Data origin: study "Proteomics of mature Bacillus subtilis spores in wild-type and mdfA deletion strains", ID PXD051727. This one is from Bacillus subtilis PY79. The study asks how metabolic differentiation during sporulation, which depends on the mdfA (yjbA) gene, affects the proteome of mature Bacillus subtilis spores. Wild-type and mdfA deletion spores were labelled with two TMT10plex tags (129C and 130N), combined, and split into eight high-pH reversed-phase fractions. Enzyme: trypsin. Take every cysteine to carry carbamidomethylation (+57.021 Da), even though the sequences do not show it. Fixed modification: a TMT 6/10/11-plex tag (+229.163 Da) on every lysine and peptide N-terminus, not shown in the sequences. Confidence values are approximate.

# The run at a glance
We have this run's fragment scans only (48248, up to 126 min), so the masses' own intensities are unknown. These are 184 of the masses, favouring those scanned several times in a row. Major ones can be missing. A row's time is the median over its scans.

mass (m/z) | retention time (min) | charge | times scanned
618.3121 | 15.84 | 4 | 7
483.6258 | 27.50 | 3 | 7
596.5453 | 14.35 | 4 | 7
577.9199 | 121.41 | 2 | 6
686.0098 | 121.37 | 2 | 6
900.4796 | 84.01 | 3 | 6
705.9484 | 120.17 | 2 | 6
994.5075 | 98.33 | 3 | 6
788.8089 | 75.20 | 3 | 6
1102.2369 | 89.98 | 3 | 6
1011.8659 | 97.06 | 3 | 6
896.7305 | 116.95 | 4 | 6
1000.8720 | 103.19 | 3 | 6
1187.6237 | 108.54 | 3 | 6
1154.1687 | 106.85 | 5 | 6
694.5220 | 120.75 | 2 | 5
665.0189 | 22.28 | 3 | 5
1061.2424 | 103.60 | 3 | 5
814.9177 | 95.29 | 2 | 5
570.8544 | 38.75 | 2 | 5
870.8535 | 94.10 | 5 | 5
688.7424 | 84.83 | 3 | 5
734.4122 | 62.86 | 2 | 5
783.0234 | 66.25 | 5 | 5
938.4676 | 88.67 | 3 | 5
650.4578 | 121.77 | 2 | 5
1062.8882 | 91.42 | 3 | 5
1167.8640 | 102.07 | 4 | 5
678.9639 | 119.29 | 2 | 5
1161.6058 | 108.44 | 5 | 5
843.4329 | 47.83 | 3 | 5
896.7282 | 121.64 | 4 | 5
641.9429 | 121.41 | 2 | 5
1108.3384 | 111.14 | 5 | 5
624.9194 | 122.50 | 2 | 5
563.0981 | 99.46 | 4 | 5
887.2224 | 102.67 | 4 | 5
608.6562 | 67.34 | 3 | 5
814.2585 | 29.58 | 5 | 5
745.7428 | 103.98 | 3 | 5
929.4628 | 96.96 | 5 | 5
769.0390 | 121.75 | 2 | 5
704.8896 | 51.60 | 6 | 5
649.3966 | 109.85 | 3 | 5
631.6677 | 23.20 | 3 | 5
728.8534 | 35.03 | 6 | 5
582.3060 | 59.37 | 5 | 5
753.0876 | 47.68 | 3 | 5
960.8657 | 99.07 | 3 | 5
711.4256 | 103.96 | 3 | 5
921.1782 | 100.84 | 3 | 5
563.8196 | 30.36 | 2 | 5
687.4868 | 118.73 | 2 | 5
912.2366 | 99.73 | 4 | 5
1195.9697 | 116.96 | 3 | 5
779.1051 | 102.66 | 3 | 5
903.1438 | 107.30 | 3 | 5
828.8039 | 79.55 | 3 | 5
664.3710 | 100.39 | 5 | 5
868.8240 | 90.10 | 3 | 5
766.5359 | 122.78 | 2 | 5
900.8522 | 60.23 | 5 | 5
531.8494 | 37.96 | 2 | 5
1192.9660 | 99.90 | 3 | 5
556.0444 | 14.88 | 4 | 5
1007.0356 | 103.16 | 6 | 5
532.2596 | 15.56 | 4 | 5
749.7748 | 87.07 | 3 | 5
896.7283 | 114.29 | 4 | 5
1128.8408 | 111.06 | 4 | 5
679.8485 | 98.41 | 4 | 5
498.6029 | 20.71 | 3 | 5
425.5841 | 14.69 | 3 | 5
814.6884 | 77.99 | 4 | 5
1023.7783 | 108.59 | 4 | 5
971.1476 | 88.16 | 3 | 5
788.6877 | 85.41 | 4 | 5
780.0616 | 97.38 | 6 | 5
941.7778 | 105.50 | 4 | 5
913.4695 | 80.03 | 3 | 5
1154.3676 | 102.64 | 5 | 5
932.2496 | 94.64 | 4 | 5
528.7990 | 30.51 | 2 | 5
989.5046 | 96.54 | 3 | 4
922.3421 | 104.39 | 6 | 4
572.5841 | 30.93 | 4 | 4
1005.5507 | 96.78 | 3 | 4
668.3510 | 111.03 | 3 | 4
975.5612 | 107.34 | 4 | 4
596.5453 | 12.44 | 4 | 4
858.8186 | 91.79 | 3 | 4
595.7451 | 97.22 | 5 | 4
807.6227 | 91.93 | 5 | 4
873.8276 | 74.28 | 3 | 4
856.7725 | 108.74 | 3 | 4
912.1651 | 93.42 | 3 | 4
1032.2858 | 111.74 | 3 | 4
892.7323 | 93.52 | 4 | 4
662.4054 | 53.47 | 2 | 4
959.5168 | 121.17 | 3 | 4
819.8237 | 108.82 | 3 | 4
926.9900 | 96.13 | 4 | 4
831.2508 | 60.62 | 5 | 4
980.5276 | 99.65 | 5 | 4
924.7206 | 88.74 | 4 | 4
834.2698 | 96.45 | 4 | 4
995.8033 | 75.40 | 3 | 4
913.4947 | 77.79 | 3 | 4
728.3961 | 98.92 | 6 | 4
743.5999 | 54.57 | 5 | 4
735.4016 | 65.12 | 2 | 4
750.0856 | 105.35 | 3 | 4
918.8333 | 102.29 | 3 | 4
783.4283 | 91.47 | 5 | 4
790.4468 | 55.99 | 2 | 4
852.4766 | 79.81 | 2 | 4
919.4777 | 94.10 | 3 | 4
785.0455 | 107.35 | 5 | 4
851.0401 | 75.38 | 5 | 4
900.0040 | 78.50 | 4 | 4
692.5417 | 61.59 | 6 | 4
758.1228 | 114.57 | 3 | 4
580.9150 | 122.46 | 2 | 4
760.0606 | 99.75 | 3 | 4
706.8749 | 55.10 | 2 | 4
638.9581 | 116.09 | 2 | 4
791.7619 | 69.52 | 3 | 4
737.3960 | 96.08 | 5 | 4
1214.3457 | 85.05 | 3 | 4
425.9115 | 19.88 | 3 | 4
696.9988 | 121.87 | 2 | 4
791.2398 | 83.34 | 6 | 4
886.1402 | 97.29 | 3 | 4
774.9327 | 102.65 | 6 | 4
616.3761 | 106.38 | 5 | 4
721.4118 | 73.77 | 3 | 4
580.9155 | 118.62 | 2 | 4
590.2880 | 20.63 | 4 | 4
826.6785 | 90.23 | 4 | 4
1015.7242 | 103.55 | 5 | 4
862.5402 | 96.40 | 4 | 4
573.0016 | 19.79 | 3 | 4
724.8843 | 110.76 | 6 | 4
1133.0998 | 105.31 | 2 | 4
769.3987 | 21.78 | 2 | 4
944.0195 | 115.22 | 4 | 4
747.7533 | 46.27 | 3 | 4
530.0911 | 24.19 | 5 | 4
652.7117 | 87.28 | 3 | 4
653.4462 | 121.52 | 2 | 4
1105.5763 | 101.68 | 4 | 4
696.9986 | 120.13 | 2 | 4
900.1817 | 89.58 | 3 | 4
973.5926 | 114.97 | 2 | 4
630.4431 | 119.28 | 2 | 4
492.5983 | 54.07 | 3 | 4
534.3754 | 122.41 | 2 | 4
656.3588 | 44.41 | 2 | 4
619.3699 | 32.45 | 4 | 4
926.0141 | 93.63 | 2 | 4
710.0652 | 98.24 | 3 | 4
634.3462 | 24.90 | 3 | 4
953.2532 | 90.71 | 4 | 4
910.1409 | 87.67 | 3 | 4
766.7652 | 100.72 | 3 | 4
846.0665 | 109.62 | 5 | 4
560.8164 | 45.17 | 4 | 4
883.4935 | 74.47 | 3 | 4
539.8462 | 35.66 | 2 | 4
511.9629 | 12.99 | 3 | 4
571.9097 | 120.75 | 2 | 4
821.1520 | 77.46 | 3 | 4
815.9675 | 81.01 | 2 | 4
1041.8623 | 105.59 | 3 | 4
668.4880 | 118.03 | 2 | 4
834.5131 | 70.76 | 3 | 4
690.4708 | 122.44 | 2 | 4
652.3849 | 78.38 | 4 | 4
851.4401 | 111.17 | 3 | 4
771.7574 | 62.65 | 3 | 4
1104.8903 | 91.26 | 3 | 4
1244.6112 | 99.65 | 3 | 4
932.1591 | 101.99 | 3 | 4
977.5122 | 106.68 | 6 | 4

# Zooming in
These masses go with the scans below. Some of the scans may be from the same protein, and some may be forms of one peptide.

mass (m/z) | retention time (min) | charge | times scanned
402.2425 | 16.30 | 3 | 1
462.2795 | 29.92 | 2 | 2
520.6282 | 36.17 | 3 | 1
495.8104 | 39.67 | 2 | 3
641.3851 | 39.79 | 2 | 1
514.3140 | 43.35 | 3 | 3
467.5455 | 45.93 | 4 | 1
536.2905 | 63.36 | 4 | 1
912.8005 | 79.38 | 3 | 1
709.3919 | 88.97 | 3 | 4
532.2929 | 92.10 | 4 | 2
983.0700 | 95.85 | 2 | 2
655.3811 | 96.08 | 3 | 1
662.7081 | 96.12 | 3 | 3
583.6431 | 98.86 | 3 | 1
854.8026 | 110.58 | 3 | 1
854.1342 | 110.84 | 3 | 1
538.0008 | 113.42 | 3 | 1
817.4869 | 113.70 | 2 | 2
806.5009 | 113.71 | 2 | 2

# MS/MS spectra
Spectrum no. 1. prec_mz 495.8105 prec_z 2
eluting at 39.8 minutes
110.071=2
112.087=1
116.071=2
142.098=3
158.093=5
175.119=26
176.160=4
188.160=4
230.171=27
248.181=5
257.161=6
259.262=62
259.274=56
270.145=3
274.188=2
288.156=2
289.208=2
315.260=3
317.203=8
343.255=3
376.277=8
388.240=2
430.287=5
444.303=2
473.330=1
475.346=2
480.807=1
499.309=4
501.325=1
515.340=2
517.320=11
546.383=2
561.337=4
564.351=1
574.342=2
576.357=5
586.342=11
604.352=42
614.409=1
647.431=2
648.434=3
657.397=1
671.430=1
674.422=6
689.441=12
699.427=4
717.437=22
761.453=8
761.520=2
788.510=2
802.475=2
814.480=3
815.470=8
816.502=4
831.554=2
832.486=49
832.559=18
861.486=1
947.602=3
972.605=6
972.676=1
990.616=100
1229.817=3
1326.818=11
Rank 1: SLSSIVR
Match confidence: 0.99
Fragment assignments:
- imm. R-NH3, 112.09
- y(1)-NH3, 158.09
- y(1), 175.12
- whole tag, 230.17
- y(2)-NH3, 257.16
- int LSS-H2O, 270.15
- y(2), 274.19
- int LSS, 288.16
- a(1), 289.21
- b(1), 317.20
- b(2), 430.29
- b(3)-H2O, 499.31
- b(3), 517.32
- y(5), 561.34
- a(4), 576.36
- b(4)-H2O, 586.34
- b(4), 604.35
- y(6)-NH3, 657.40
- y(6), 674.42
- a(5), 689.44
- b(5)-H2O, 699.43
- b(5), 717.44
- a(6), 788.51
- b(6), 816.50
- precursor, 990.62

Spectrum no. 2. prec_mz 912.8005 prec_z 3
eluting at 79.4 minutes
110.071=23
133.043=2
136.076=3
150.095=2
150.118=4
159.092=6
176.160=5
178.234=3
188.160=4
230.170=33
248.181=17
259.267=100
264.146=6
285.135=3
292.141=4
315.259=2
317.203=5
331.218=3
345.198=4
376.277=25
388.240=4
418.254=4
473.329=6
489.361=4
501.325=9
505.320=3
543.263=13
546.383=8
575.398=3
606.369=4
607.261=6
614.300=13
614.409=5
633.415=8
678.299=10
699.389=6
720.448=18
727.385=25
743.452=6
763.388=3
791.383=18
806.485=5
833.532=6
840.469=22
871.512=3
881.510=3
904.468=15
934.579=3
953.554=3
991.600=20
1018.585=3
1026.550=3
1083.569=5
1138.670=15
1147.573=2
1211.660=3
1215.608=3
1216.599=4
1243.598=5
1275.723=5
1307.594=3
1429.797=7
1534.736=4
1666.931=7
Rank 1: DM[Oxidation]DAIIWGCPGHFGTISSGLK
Match confidence: 0.99
Fragment assignments:
- imm. H, 110.07
- imm. C(cam), 133.04
- imm. W, 159.09
- whole tag, 230.17
- int PGH, 292.14
- a(1), 317.20
- b(1), 345.20
- y(1), 376.28
- y(2), 489.36
- b(3)-CH4SO, 543.26
- y(3), 546.38
- b(3), 607.26
- b(4)-CH4SO, 614.30
- y(4), 633.42
- b(4), 678.30
- y(5), 720.45
- b(5)-CH4SO, 727.39
- a(5), 763.39
- b(5), 791.38
- y(6), 833.53
- b(6)-CH4SO, 840.47
- b(6), 904.47
- y(7), 934.58
- y(8), 991.60
- b(7)-CH4SO, 1026.55
- b(8)-CH4SO, 1083.57
- y(9), 1138.67
- b(8), 1147.57
- b(9)-CH4SO, 1243.60
- y(10), 1275.72
- b(9), 1307.59
- y(12), 1429.80
- b(12)-CH4SO, 1534.74

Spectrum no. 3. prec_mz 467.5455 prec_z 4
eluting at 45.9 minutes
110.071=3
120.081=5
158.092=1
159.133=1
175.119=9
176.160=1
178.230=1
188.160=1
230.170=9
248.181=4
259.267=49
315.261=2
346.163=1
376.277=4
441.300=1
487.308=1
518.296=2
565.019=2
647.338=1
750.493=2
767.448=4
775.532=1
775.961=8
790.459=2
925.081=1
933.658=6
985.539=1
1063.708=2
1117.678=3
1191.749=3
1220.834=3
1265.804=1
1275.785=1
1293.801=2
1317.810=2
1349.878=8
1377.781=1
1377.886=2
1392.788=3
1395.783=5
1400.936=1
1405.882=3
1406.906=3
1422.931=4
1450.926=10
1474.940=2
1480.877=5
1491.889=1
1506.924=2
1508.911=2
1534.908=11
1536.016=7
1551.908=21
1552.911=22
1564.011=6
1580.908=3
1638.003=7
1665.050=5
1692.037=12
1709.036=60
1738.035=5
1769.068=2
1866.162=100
Rank 1: YKLKETLER
Match confidence: 0.90
Fragment assignments:
- y(1)-NH3, 158.09
- y(1), 175.12
- whole tag, 230.17
- y(4), 518.30
- b(8)^3, 565.02
- y(5), 647.34
- b(2), 750.49
- y(7), 1117.68
- b(4), 1220.83
- b(5), 1349.88
- a(6), 1422.93
- b(6), 1450.93
- y(8), 1474.94
- a(7), 1536.02
- b(7), 1564.01

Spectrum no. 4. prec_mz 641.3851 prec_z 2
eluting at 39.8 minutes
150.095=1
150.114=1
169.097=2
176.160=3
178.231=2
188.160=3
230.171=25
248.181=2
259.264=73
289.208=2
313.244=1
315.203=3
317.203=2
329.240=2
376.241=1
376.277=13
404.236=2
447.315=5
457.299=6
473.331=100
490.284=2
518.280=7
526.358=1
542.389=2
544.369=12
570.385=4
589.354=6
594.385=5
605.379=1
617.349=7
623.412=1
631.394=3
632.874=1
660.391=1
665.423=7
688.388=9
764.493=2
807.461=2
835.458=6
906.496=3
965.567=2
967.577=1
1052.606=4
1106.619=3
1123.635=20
Rank 1: SSNVAFAK
Match confidence: 0.99
Fragment assignments:
- whole tag, 230.17
- a(1), 289.21
- b(1), 317.20
- a(2), 376.24
- y(1), 376.28
- b(2), 404.24
- y(2), 447.32
- a(3), 490.28
- b(3), 518.28
- a(4), 589.35
- y(3), 594.39
- b(4), 617.35
- precursor-NH3^2, 632.87
- a(5), 660.39
- y(4), 665.42
- b(5), 688.39
- y(5), 764.49
- a(6), 807.46
- b(6), 835.46
- b(7), 906.50
- y(7), 965.57

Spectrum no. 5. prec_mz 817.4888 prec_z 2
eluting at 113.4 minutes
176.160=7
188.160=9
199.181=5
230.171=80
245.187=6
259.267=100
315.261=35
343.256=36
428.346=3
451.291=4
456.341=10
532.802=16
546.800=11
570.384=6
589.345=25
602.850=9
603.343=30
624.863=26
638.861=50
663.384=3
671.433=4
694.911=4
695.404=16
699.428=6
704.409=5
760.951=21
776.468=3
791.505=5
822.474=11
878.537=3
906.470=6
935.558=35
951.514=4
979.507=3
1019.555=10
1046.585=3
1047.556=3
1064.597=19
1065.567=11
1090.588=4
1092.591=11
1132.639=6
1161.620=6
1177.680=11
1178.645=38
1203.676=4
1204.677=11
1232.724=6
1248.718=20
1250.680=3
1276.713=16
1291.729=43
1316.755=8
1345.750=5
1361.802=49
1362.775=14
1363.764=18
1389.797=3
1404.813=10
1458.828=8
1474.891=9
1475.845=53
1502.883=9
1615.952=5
Rank 1: no confident match

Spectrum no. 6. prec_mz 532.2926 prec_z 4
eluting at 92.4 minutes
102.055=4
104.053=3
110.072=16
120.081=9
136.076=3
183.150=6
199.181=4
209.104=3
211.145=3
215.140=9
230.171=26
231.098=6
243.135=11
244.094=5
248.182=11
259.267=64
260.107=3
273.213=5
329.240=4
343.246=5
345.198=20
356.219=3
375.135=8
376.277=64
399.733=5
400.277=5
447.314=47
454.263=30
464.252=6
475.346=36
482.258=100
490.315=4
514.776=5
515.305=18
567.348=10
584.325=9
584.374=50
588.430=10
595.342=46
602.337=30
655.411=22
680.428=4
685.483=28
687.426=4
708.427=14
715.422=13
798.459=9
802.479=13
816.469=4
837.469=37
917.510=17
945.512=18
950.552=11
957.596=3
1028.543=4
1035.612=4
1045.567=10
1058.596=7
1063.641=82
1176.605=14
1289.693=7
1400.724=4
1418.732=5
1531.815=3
Rank 1: DHLLELMQDFAHAK
Match confidence: 0.99
Fragment assignments:
- imm. E, 102.06
- imm. M, 104.05
- imm. H, 110.07
- imm. F, 120.08
- int AH, 209.10
- int LE-CO, 215.14
- whole tag, 230.17
- int LE, 243.14
- int QD, 244.09
- int MQ, 260.11
- b(1), 345.20
- int LLE, 356.22
- int MQD, 375.14
- y(1), 376.28
- y(2), 447.31
- a(2), 454.26
- b(2)-H2O, 464.25
- b(2), 482.26
- y(7)-NH3^2, 514.78
- a(3), 567.35
- y(3), 584.37
- b(3), 595.34
- y(4), 655.41
- a(4), 680.43
- b(4), 708.43
- y(5), 802.48
- b(5), 837.47
- y(6), 917.51
- b(6), 950.55
- y(7)-NH3, 1028.54
- y(7), 1045.57
- y(8), 1176.61
- y(9), 1289.69
- y(10)-H2O, 1400.72
- y(10), 1418.73
- y(11), 1531.82

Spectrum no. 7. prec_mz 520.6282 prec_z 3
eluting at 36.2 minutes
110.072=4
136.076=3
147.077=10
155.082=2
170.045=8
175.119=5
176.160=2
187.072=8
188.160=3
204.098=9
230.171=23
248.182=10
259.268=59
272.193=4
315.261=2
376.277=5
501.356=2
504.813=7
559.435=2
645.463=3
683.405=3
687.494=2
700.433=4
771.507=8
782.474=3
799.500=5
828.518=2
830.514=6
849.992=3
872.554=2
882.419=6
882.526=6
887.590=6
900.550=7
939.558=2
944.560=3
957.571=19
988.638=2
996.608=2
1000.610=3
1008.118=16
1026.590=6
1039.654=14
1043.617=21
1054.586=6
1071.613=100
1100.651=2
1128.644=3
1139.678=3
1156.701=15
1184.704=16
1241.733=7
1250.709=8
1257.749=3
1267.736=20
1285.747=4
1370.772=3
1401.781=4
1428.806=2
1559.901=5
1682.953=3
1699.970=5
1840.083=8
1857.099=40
Rank 1: RVSQVTGNLTAGQ
Match confidence: 0.99
Fragment assignments:
- y(1), 147.08
- y(2)-NH3, 187.07
- y(2), 204.10
- whole tag, 230.17
- b(4)-NH3, 683.41
- b(4), 700.43
- a(5), 771.51
- b(5)-NH3, 782.47
- b(5), 799.50
- a(6), 872.55
- b(6), 900.55
- b(7)-H2O, 939.56
- b(7), 957.57
- a(8), 1043.62
- b(8)-NH3, 1054.59
- b(8), 1071.61
- a(9), 1156.70
- b(9), 1184.70
- a(10), 1257.75
- b(10)-H2O, 1267.74
- b(10), 1285.75

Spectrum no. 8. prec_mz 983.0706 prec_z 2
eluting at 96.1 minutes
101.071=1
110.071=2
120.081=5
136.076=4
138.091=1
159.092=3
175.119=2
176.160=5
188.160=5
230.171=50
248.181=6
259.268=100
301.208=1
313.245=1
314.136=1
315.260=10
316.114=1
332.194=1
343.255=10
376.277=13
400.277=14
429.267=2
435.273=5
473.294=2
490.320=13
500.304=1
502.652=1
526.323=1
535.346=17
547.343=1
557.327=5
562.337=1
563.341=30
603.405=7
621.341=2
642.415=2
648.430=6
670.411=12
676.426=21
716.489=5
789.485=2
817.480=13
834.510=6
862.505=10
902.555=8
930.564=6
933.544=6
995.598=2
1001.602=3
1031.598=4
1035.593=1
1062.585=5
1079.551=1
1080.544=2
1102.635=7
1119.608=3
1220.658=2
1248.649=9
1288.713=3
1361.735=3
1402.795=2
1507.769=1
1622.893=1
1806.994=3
Rank 1: LGYLWAEGELINK at M+1
Match confidence: 0.99
Fragment assignments:
- imm. Y, 136.08
- imm. W, 159.09
- whole tag, 230.17
- a(1), 315.26
- int EGE, 316.11
- b(1), 343.26
- y(1), 376.28
- b(2), 400.28
- y(2)-NH3, 473.29
- y(2), 490.32
- a(3), 535.35
- b(3), 563.34
- y(3), 603.41
- a(4), 648.43
- b(4), 676.43
- y(4), 716.49
- a(5), 834.51
- b(5), 862.51
- y(6), 902.56
- b(6), 933.54
- y(7), 1031.60
- b(7), 1062.59
- y(8), 1102.64
- b(8), 1119.61
- a(9), 1220.66
- b(9), 1248.65
- y(9), 1288.71
- b(10), 1361.74

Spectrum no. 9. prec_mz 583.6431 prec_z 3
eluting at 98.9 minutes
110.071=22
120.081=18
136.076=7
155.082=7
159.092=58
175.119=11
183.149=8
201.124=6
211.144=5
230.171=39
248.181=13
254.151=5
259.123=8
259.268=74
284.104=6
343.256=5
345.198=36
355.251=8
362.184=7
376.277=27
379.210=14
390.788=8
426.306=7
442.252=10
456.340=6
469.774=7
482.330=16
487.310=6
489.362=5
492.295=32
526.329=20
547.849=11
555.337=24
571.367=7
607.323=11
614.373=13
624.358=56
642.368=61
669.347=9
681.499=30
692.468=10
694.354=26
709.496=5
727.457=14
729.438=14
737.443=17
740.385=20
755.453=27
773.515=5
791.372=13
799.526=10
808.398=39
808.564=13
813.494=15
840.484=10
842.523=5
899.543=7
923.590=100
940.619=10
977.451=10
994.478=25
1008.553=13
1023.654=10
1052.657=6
Rank 1: DPLSIWNSDIFGR
Match confidence: 0.99
Fragment assignments:
- imm. F, 120.08
- imm. W, 159.09
- y(1), 175.12
- int PL-CO, 183.15
- int LS, 201.12
- int PL, 211.14
- whole tag, 230.17
- b(1), 345.20
- y(3)-NH3, 362.18
- y(3), 379.21
- b(2), 442.25
- y(4), 492.30
- b(3), 555.34
- y(5), 607.32
- a(4), 614.37
- b(4)-H2O, 624.36
- b(4), 642.37
- y(6), 694.35
- a(5), 727.46
- b(5)-H2O, 737.44
- b(5), 755.45
- y(7)-NH3, 791.37
- y(7), 808.40
- y(8)-NH3, 977.45
- y(8), 994.48

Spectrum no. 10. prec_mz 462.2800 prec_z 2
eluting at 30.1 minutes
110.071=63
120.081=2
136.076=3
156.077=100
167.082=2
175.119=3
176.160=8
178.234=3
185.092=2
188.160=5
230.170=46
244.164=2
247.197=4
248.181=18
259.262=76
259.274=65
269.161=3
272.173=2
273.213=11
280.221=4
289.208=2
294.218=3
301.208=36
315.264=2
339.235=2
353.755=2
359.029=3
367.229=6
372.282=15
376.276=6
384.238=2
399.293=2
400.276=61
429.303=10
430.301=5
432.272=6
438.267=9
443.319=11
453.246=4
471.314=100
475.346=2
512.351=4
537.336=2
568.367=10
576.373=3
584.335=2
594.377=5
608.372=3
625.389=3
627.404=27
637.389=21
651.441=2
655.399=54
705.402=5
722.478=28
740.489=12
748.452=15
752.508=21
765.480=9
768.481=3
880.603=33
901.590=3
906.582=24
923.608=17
Rank 1: AVAPSIH
Match confidence: 0.95
Fragment assignments:
- imm. H, 110.07
- y(1), 156.08
- int PS-H2O, 167.08
- int PS, 185.09
- whole tag, 230.17
- y(2), 269.16
- a(1), 273.21
- b(1), 301.21
- a(2), 372.28
- b(2), 400.28
- a(3), 443.32
- y(4), 453.25
- b(3), 471.31
- b(4), 568.37
- a(5), 627.40
- b(5)-H2O, 637.39
- b(5), 655.40
- a(6), 740.49
- b(6), 768.48

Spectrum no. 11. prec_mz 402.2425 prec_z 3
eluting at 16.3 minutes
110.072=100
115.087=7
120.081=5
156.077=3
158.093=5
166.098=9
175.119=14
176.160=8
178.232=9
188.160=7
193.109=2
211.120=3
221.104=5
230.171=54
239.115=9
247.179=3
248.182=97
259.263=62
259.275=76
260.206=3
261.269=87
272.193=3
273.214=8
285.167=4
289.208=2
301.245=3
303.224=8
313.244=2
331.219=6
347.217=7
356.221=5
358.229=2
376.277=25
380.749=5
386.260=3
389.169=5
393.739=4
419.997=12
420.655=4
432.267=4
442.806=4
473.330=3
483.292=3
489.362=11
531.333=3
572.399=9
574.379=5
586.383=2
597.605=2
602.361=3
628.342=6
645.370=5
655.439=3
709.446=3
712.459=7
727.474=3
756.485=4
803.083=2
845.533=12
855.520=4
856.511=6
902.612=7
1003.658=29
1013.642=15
Rank 1: none found

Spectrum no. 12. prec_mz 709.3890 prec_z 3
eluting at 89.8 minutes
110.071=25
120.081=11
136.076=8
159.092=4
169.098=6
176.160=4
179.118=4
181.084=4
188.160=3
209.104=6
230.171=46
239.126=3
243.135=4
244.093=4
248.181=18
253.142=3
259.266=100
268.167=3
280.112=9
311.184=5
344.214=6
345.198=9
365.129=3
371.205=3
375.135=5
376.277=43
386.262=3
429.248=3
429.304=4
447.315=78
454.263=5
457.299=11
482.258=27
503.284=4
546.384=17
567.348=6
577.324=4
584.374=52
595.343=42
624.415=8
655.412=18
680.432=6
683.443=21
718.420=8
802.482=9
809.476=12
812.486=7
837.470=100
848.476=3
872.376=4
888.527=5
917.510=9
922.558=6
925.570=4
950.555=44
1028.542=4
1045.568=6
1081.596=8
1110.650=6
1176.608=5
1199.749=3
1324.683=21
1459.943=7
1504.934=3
Same neutral mass as scan 6, at another charge, but 3 min earlier. Shared peaks include that scan's y(1), y(2), y(3), y(4), y(5), y(6), y(7) and y(8).
Rank 1: DHLLELMQDFAHAK
Match confidence: 0.99
Fragment assignments:
- imm. H, 110.07
- imm. F, 120.08
- int AH, 209.10
- whole tag, 230.17
- int LE, 243.14
- int QD, 244.09
- b(1), 345.20
- int MQD, 375.14
- y(1), 376.28
- y(2)-H2O, 429.30
- y(2), 447.32
- a(2), 454.26
- b(2), 482.26
- a(3), 567.35
- y(3), 584.37
- b(3), 595.34
- y(4), 655.41
- y(5), 802.48
- a(5), 809.48
- b(5), 837.47
- y(6), 917.51
- a(6), 922.56
- b(6), 950.56
- y(7)-NH3, 1028.54
- y(7), 1045.57
- b(7), 1081.60
- y(8), 1176.61
- b(9), 1324.68

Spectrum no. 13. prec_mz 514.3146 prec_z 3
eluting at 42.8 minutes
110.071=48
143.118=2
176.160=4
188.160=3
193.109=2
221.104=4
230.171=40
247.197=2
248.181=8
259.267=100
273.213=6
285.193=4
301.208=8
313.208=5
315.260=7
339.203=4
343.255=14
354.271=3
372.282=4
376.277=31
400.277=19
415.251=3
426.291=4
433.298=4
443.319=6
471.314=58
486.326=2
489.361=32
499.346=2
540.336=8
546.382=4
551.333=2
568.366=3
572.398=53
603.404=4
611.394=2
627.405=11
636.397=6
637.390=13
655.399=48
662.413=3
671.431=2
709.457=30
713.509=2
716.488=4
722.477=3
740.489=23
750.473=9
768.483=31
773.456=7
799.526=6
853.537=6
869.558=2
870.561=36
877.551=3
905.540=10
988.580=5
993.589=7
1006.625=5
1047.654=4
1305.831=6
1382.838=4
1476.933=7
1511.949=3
Against scan 10, the neutral mass is about 617.38 Da heavier. Recurring here: that scan's b(1), b(2), b(3), b(4), b(5) and b(6). Moved by the same mass: scan 10's y(1) to 773.46 (y(4) here).
Rank 1: AVAPSIHM[Oxidation]IK
Match confidence: 0.99
Fragment assignments:
- imm. H, 110.07
- whole tag, 230.17
- a(1), 273.21
- b(1), 301.21
- a(2), 372.28
- y(1), 376.28
- b(2), 400.28
- a(3), 443.32
- b(3), 471.31
- y(2), 489.36
- b(4), 568.37
- y(3)-CH4SO, 572.40
- a(5), 627.41
- y(3), 636.40
- b(5)-H2O, 637.39
- b(5), 655.40
- y(4)-CH4SO, 709.46
- a(6), 740.49
- b(6)-H2O, 750.47
- b(6), 768.48
- y(4), 773.46
- a(7), 877.55
- b(7), 905.54
- b(8)-CH4SO, 988.58
- y(7)-CH4SO, 1006.63

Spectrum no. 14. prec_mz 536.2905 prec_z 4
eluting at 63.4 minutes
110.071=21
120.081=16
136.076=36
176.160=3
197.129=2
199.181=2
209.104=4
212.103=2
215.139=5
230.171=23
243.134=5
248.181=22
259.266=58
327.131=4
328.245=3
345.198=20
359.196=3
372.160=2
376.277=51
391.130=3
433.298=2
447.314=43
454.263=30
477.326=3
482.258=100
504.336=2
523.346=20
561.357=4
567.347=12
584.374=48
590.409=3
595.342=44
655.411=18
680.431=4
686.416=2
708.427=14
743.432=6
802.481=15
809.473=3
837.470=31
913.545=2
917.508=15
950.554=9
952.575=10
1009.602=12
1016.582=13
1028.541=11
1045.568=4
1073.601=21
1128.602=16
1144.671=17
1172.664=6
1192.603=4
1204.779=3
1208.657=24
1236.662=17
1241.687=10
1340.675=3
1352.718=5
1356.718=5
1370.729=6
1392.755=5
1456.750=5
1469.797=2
Compared with scan 12, the neutral mass is about 15.99 Da heavier. Recurring here: that scan's b(6), y(1), y(2), y(3), y(4), y(5), y(6) and y(7). Shifted by that mass: scan 12's b(9) to 1340.68, y(8) to 1192.60.
Rank 1: DHLLELM[Oxidation]QDFAHAK
Match confidence: 0.99
Fragment assignments:
- imm. H, 110.07
- imm. F, 120.08
- int AH, 209.10
- int LE-CO, 215.14
- whole tag, 230.17
- int LE, 243.13
- b(1), 345.20
- y(1), 376.28
- int M[Oxidation]QD, 391.13
- y(2), 447.31
- a(2), 454.26
- b(2), 482.26
- a(3), 567.35
- y(3), 584.37
- b(3), 595.34
- y(4), 655.41
- a(4), 680.43
- b(4), 708.43
- y(5), 802.48
- a(5), 809.47
- b(5), 837.47
- y(6), 917.51
- b(6), 950.55
- y(7)-NH3, 1028.54
- y(7), 1045.57
- y(8)-CH4SO, 1128.60
- y(8), 1192.60
- y(9)-CH4SO, 1241.69
- b(9), 1340.68
- y(10)-CH4SO, 1370.73

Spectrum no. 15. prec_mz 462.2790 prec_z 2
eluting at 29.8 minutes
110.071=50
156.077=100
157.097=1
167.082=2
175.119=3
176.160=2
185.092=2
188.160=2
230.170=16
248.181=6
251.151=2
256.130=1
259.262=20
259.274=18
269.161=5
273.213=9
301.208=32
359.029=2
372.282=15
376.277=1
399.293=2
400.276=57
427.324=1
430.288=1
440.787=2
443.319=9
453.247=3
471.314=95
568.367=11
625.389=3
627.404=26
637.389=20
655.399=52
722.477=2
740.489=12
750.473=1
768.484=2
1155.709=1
Same precursor as scan 10 and at about the same time. Shared peaks include scan 10's b(2), b(3), b(4), b(5), b(6), y(1), y(2) and y(4).
Rank 1: AVAPSIH
Match confidence: 0.99
Fragment assignments:
- imm. H, 110.07
- y(1), 156.08
- int PS-CO, 157.10
- int PS-H2O, 167.08
- int PS, 185.09
- whole tag, 230.17
- y(2)-H2O, 251.15
- int APS, 256.13
- y(2), 269.16
- a(1), 273.21
- b(1), 301.21
- a(2), 372.28
- b(2), 400.28
- a(3), 443.32
- y(4), 453.25
- b(3), 471.31
- b(4), 568.37
- a(5), 627.40
- b(5)-H2O, 637.39
- b(5), 655.40
- a(6), 740.49
- b(6)-H2O, 750.47
- b(6), 768.48

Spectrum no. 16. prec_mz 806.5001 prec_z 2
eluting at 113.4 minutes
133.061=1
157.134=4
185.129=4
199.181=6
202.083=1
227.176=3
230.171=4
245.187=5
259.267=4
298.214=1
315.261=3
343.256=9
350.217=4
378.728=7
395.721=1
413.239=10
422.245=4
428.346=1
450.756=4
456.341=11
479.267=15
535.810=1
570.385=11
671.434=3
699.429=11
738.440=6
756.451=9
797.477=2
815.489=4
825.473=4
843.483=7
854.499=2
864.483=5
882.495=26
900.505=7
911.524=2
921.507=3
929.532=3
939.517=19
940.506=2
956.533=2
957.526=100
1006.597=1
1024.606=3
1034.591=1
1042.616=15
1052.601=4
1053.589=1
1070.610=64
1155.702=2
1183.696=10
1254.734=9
Rank 1: IINEGSGGLIAIIL
Match confidence: 0.99
Fragment assignments:
- int IA-CO, 157.13
- int IA, 185.13
- int GSG, 202.08
- y(2)-H2O, 227.18
- whole tag, 230.17
- y(2), 245.19
- int LIA, 298.21
- a(1), 315.26
- b(1), 343.26
- a(2), 428.35
- b(2), 456.34
- b(3), 570.39
- a(4), 671.43
- b(4), 699.43
- b(5)-H2O, 738.44
- b(5), 756.45
- a(6), 815.49
- b(6)-H2O, 825.47
- b(6), 843.48
- b(7)-H2O, 882.50
- b(7), 900.51
- a(8), 929.53
- b(8)-H2O, 939.52
- b(8)-NH3, 940.51
- b(8), 957.53
- y(11)-H2O, 1024.61
- y(11), 1042.62
- b(9)-H2O, 1052.60
- b(9)-NH3, 1053.59
- b(9), 1070.61
- a(10), 1155.70
- b(10), 1183.70
- b(11), 1254.73

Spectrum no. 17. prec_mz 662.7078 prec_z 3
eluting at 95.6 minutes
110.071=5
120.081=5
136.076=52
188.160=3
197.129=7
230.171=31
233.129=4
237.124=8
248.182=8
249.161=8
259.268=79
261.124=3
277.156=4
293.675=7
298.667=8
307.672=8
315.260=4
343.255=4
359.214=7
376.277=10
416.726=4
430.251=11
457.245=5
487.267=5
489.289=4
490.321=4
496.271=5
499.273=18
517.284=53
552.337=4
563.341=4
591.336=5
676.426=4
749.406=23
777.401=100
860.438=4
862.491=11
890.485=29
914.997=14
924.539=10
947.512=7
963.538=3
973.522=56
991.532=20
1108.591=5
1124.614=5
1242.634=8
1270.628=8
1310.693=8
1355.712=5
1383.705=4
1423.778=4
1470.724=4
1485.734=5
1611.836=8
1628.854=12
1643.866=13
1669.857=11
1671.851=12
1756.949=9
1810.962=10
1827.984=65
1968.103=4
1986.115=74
Rank 1: LGYLWAEGELINK with a sodium ion in place of a proton (+21.982 Da); the site is not settled
Match confidence: 0.75
Fragment assignments:
- imm. Y, 136.08
- whole tag, 230.17
- a(1), 315.26
- b(1), 343.26
- y(1), 376.28
- y(2), 490.32
- b(3), 563.34
- b(4), 676.43
- y(6), 924.54
- y(8), 1124.61
- a(9), 1242.63
- b(9), 1270.63
- y(9), 1310.69
- b(10), 1383.71
- y(10), 1423.78
- y(12), 1643.87
- precursor, 1986.12

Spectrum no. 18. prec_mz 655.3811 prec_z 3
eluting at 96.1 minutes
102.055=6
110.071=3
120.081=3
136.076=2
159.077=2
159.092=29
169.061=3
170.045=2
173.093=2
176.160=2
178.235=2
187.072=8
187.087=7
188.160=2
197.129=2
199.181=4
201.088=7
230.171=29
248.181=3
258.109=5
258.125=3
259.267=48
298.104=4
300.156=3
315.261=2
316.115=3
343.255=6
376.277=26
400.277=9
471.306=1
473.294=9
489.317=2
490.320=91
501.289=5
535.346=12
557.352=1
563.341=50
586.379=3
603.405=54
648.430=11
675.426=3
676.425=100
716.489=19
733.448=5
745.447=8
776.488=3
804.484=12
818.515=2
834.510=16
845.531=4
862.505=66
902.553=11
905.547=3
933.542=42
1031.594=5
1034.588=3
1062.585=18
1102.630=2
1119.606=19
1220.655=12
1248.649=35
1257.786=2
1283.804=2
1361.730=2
Rank 1: LGYLWAEGELINK
Match confidence: 0.99
Fragment assignments:
- imm. E, 102.06
- imm. Y, 136.08
- int EG-CO, 159.08
- imm. W, 159.09
- int EG-H2O, 169.06
- int AE-CO, 173.09
- int EG, 187.07
- int AE, 201.09
- whole tag, 230.17
- int AEG, 258.11
- int WA, 258.13
- int EGE-H2O, 298.10
- int GEL, 300.16
- a(1), 315.26
- int EGE, 316.12
- b(1), 343.26
- y(1), 376.28
- b(2), 400.28
- y(2)-NH3, 473.29
- y(2), 490.32
- a(3), 535.35
- b(3), 563.34
- y(3)-NH3, 586.38
- y(3), 603.41
- a(4), 648.43
- b(4), 676.43
- y(4), 716.49
- a(5), 834.51
- y(5), 845.53
- b(5), 862.51
- y(6), 902.55
- a(6), 905.55
- b(6), 933.54
- y(7), 1031.59
- a(7), 1034.59
- b(7), 1062.59
- y(8), 1102.63
- b(8), 1119.61
- a(9), 1220.66
- b(9), 1248.65
- b(10), 1361.73

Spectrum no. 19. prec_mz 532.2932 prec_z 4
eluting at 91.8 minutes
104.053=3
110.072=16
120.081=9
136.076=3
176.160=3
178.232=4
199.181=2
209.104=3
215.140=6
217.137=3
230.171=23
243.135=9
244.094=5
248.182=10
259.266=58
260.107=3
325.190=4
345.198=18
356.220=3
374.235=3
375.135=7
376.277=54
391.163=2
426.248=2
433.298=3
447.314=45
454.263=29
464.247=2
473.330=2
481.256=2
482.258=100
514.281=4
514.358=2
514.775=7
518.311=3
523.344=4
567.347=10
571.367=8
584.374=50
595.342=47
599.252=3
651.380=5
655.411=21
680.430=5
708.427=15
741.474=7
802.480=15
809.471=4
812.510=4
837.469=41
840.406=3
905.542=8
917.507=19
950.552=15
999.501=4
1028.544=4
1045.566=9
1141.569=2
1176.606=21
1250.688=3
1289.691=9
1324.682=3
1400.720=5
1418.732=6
Same neutral mass as scan 12, in a different charge state, but 2 min later. Shared peaks include scan 12's y(1), y(2), y(3), y(4), y(5), y(6), y(7) and y(8).
Rank 1: DHLLELMQDFAHAK
Match confidence: 0.99
Fragment assignments:
- imm. M, 104.05
- imm. H, 110.07
- imm. F, 120.08
- int AH, 209.10
- int LE-CO, 215.14
- whole tag, 230.17
- int LE, 243.14
- int QD, 244.09
- int MQ, 260.11
- b(1), 345.20
- int LLE, 356.22
- int MQD, 375.14
- y(1), 376.28
- int QDF, 391.16
- y(2), 447.31
- a(2), 454.26
- b(2)-H2O, 464.25
- b(2), 482.26
- y(7)-H2O^2, 514.28
- y(7)-NH3^2, 514.78
- a(3), 567.35
- y(3), 584.37
- b(3), 595.34
- y(4), 655.41
- a(4), 680.43
- b(4), 708.43
- y(5), 802.48
- a(5), 809.47
- b(5), 837.47
- y(6), 917.51
- b(6), 950.55
- y(7)-NH3, 1028.54
- y(7), 1045.57
- y(8), 1176.61
- y(9), 1289.69
- b(9), 1324.68
- y(10)-H2O, 1400.72
- y(10), 1418.73

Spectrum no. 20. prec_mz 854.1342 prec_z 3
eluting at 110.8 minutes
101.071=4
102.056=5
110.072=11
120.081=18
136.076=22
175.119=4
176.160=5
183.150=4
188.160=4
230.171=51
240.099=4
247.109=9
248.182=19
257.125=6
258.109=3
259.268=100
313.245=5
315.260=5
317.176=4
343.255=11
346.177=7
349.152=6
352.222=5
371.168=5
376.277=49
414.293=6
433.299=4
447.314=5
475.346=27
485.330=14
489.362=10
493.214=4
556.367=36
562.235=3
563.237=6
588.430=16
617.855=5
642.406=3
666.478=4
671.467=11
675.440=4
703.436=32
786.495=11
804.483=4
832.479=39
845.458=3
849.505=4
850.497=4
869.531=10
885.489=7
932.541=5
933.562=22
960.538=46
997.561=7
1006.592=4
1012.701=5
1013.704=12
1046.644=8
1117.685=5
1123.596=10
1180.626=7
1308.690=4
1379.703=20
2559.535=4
Rank 1: IAAAFEQYGQAAIFDM[Oxidation]IVK
Match confidence: 0.99
Fragment assignments:
- imm. Q, 101.07
- imm. E, 102.06
- imm. F, 120.08
- imm. Y, 136.08
- whole tag, 230.17
- int EQ-H2O, 240.10
- int GQA, 257.13
- int EQ, 258.11
- a(1), 315.26
- b(1), 343.26
- int QYG, 349.15
- y(1), 376.28
- b(2), 414.29
- y(2), 475.35
- b(3), 485.33
- b(4), 556.37
- y(3), 588.43
- y(9)-H2O^2, 617.86
- y(4)-CH4SO, 671.47
- a(5), 675.44
- b(5), 703.44
- y(5)-CH4SO, 786.50
- a(6), 804.48
- b(6), 832.48
- y(5), 850.50
- a(7), 932.54
- y(6)-CH4SO, 933.56
- b(7), 960.54
- y(6), 997.56
- y(7)-CH4SO, 1046.64
- y(8)-CH4SO, 1117.69
- b(8), 1123.60
- b(9), 1180.63
- b(10), 1308.69

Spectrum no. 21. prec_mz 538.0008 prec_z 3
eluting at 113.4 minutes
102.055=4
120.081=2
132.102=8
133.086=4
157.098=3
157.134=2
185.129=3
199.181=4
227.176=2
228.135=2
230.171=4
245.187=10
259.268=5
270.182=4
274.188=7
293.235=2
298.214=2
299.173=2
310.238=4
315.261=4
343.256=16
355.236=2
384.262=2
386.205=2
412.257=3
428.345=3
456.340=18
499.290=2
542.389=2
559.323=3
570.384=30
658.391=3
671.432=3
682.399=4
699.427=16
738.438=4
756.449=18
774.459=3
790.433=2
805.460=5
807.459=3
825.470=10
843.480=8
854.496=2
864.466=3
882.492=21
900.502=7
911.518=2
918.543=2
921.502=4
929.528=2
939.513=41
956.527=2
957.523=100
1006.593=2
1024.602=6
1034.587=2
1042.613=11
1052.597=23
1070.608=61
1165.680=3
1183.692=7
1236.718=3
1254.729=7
The same neutral mass as scan 16, in a different charge state and at about the same time. Recurring here: that scan's b(6), b(7), b(8), b(9), b(10), b(11), y(2) and y(11).
Rank 1: IINEGSGGLIAIIL
Match confidence: 0.99
Fragment assignments:
- imm. E, 102.06
- y(1), 132.10
- int IA-CO, 157.13
- int IA, 185.13
- y(2)-H2O, 227.18
- int IN, 228.14
- whole tag, 230.17
- y(2), 245.19
- int LIA, 298.21
- a(1), 315.26
- b(1), 343.26
- int GLIA, 355.24
- a(2), 428.35
- b(2), 456.34
- y(5), 542.39
- b(3), 570.38
- a(4), 671.43
- b(4)-NH3, 682.40
- b(4), 699.43
- b(5)-H2O, 738.44
- b(5), 756.45
- b(6)-H2O, 825.47
- b(6), 843.48
- b(7)-H2O, 882.49
- b(7), 900.50
- a(8), 929.53
- b(8)-H2O, 939.51
- b(8), 957.52
- y(11)-H2O, 1024.60
- y(11), 1042.61
- b(9)-H2O, 1052.60
- b(9), 1070.61
- b(10)-H2O, 1165.68
- b(10), 1183.69
- b(11)-H2O, 1236.72
- b(11), 1254.73

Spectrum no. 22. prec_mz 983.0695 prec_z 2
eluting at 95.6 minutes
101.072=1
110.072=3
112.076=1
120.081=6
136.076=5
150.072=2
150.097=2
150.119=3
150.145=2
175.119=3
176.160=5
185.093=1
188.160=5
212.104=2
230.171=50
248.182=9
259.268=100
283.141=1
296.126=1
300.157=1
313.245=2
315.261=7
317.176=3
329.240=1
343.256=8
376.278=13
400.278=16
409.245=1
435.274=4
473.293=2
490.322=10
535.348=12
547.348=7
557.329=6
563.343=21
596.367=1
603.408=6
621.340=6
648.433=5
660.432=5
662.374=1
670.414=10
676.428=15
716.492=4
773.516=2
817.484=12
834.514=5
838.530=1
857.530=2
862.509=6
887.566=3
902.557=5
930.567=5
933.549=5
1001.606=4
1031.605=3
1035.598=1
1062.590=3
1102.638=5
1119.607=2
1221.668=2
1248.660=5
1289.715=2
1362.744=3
Rank 1: LGYLWAEGELINK at M+1
Match confidence: 0.99
Fragment assignments:
- imm. Y, 136.08
- whole tag, 230.17
- int GEL, 300.16
- a(1), 315.26
- b(1), 343.26
- y(1), 376.28
- b(2), 400.28
- y(2)-NH3, 473.29
- y(2), 490.32
- a(3), 535.35
- b(3), 563.34
- y(3), 603.41
- a(4), 648.43
- b(4), 676.43
- y(4), 716.49
- a(5), 834.51
- b(5), 862.51
- y(6), 902.56
- b(6), 933.55
- y(7), 1031.61
- b(7), 1062.59
- y(8), 1102.64
- b(8), 1119.61
- b(9), 1248.66

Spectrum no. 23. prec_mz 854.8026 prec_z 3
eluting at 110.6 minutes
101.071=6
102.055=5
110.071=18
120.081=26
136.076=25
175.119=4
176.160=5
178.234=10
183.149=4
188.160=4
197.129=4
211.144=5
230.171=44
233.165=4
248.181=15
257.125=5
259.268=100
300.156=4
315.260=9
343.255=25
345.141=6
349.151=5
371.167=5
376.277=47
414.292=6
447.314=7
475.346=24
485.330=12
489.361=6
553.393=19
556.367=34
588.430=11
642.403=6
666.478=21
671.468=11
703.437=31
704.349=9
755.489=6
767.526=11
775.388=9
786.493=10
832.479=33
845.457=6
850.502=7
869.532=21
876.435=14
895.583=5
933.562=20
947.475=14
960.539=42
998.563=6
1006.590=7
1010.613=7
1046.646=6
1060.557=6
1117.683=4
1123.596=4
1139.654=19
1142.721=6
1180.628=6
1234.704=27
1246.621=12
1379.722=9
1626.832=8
Rank 1: IAAAFEQYGQAAIFDM[Oxidation]IVK at M+2
Match confidence: 0.99
Fragment assignments:
- imm. Q, 101.07
- imm. E, 102.06
- imm. F, 120.08
- imm. Y, 136.08
- whole tag, 230.17
- int GQA, 257.13
- a(1), 315.26
- b(1), 343.26
- int QYG, 349.15
- y(1), 376.28
- b(2), 414.29
- y(2), 475.35
- b(3), 485.33
- b(4), 556.37
- y(3), 588.43
- y(4)-CH4SO, 671.47
- b(5), 703.44
- y(5)-CH4SO, 786.49
- b(6), 832.48
- y(6)-CH4SO, 933.56
- b(7), 960.54
- y(7)-CH4SO, 1046.65
- y(8)-CH4SO, 1117.68
- b(8), 1123.60
- b(9), 1180.63
- y(9)-H2O, 1234.70
- b(11), 1379.72

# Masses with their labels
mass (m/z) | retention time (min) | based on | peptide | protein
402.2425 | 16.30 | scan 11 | unknown | -
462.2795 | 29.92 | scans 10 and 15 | AVAPSIH | spoIVA
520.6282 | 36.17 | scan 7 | RVSQVTGNLTAGQ | yhcB
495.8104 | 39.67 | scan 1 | SLSSIVR | spoIVA
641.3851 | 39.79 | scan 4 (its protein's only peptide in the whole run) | SSNVAFAK | pbpB (rests on one peptide)
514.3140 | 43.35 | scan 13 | AVAPSIHM[Oxidation]IK | spoIVA
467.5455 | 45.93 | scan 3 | YKLKETLER | spoIVA
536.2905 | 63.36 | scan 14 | DHLLELM[Oxidation]QDFAHAK | spoIVA
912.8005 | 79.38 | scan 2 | DM[Oxidation]DAIIWGCPGHFGTISSGLK | yhcB
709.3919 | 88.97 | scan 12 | DHLLELMQDFAHAK | spoIVA
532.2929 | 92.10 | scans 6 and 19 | DHLLELMQDFAHAK | spoIVA
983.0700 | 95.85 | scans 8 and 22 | LGYLWAEGELINK at M+1 | yhcB
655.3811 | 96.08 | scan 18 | LGYLWAEGELINK | yhcB
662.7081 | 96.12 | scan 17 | LGYLWAEGELINK and a sodium ion in place of a proton (+21.982 Da), position not fixed by the fragments (uncertain) | yhcB, if the peptide is right
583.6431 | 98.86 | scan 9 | DPLSIWNSDIFGR | spoIVA
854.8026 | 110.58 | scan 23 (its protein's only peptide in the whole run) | IAAAFEQYGQAAIFDM[Oxidation]IVK at M+2 | floT (rests on one peptide)
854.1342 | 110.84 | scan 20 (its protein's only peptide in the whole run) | IAAAFEQYGQAAIFDM[Oxidation]IVK | floT (rests on one peptide)
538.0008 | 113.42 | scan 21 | IINEGSGGLIAIIL | spoIVA
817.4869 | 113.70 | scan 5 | unknown | -
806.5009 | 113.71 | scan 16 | IINEGSGGLIAIIL | spoIVA

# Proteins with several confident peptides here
- Scans 1, 3, 6, 9, 10, 12, 13, 14, 15, 16, 19 and 21: 7 peptides of Stage IV sporulation protein A (spoIVA, P35149). These scans cover residues 334-347, 395-404, 435-454 and 470-492 of its 492 residues.
- Scans 2, 7, 8, 18 and 22: 3 peptides of Uncharacterized protein YhcB (yhcB, P54586). These scans cover residues 48-68, 74-86 and 164-176 of its 176 residues. Scan 17 may belong here too.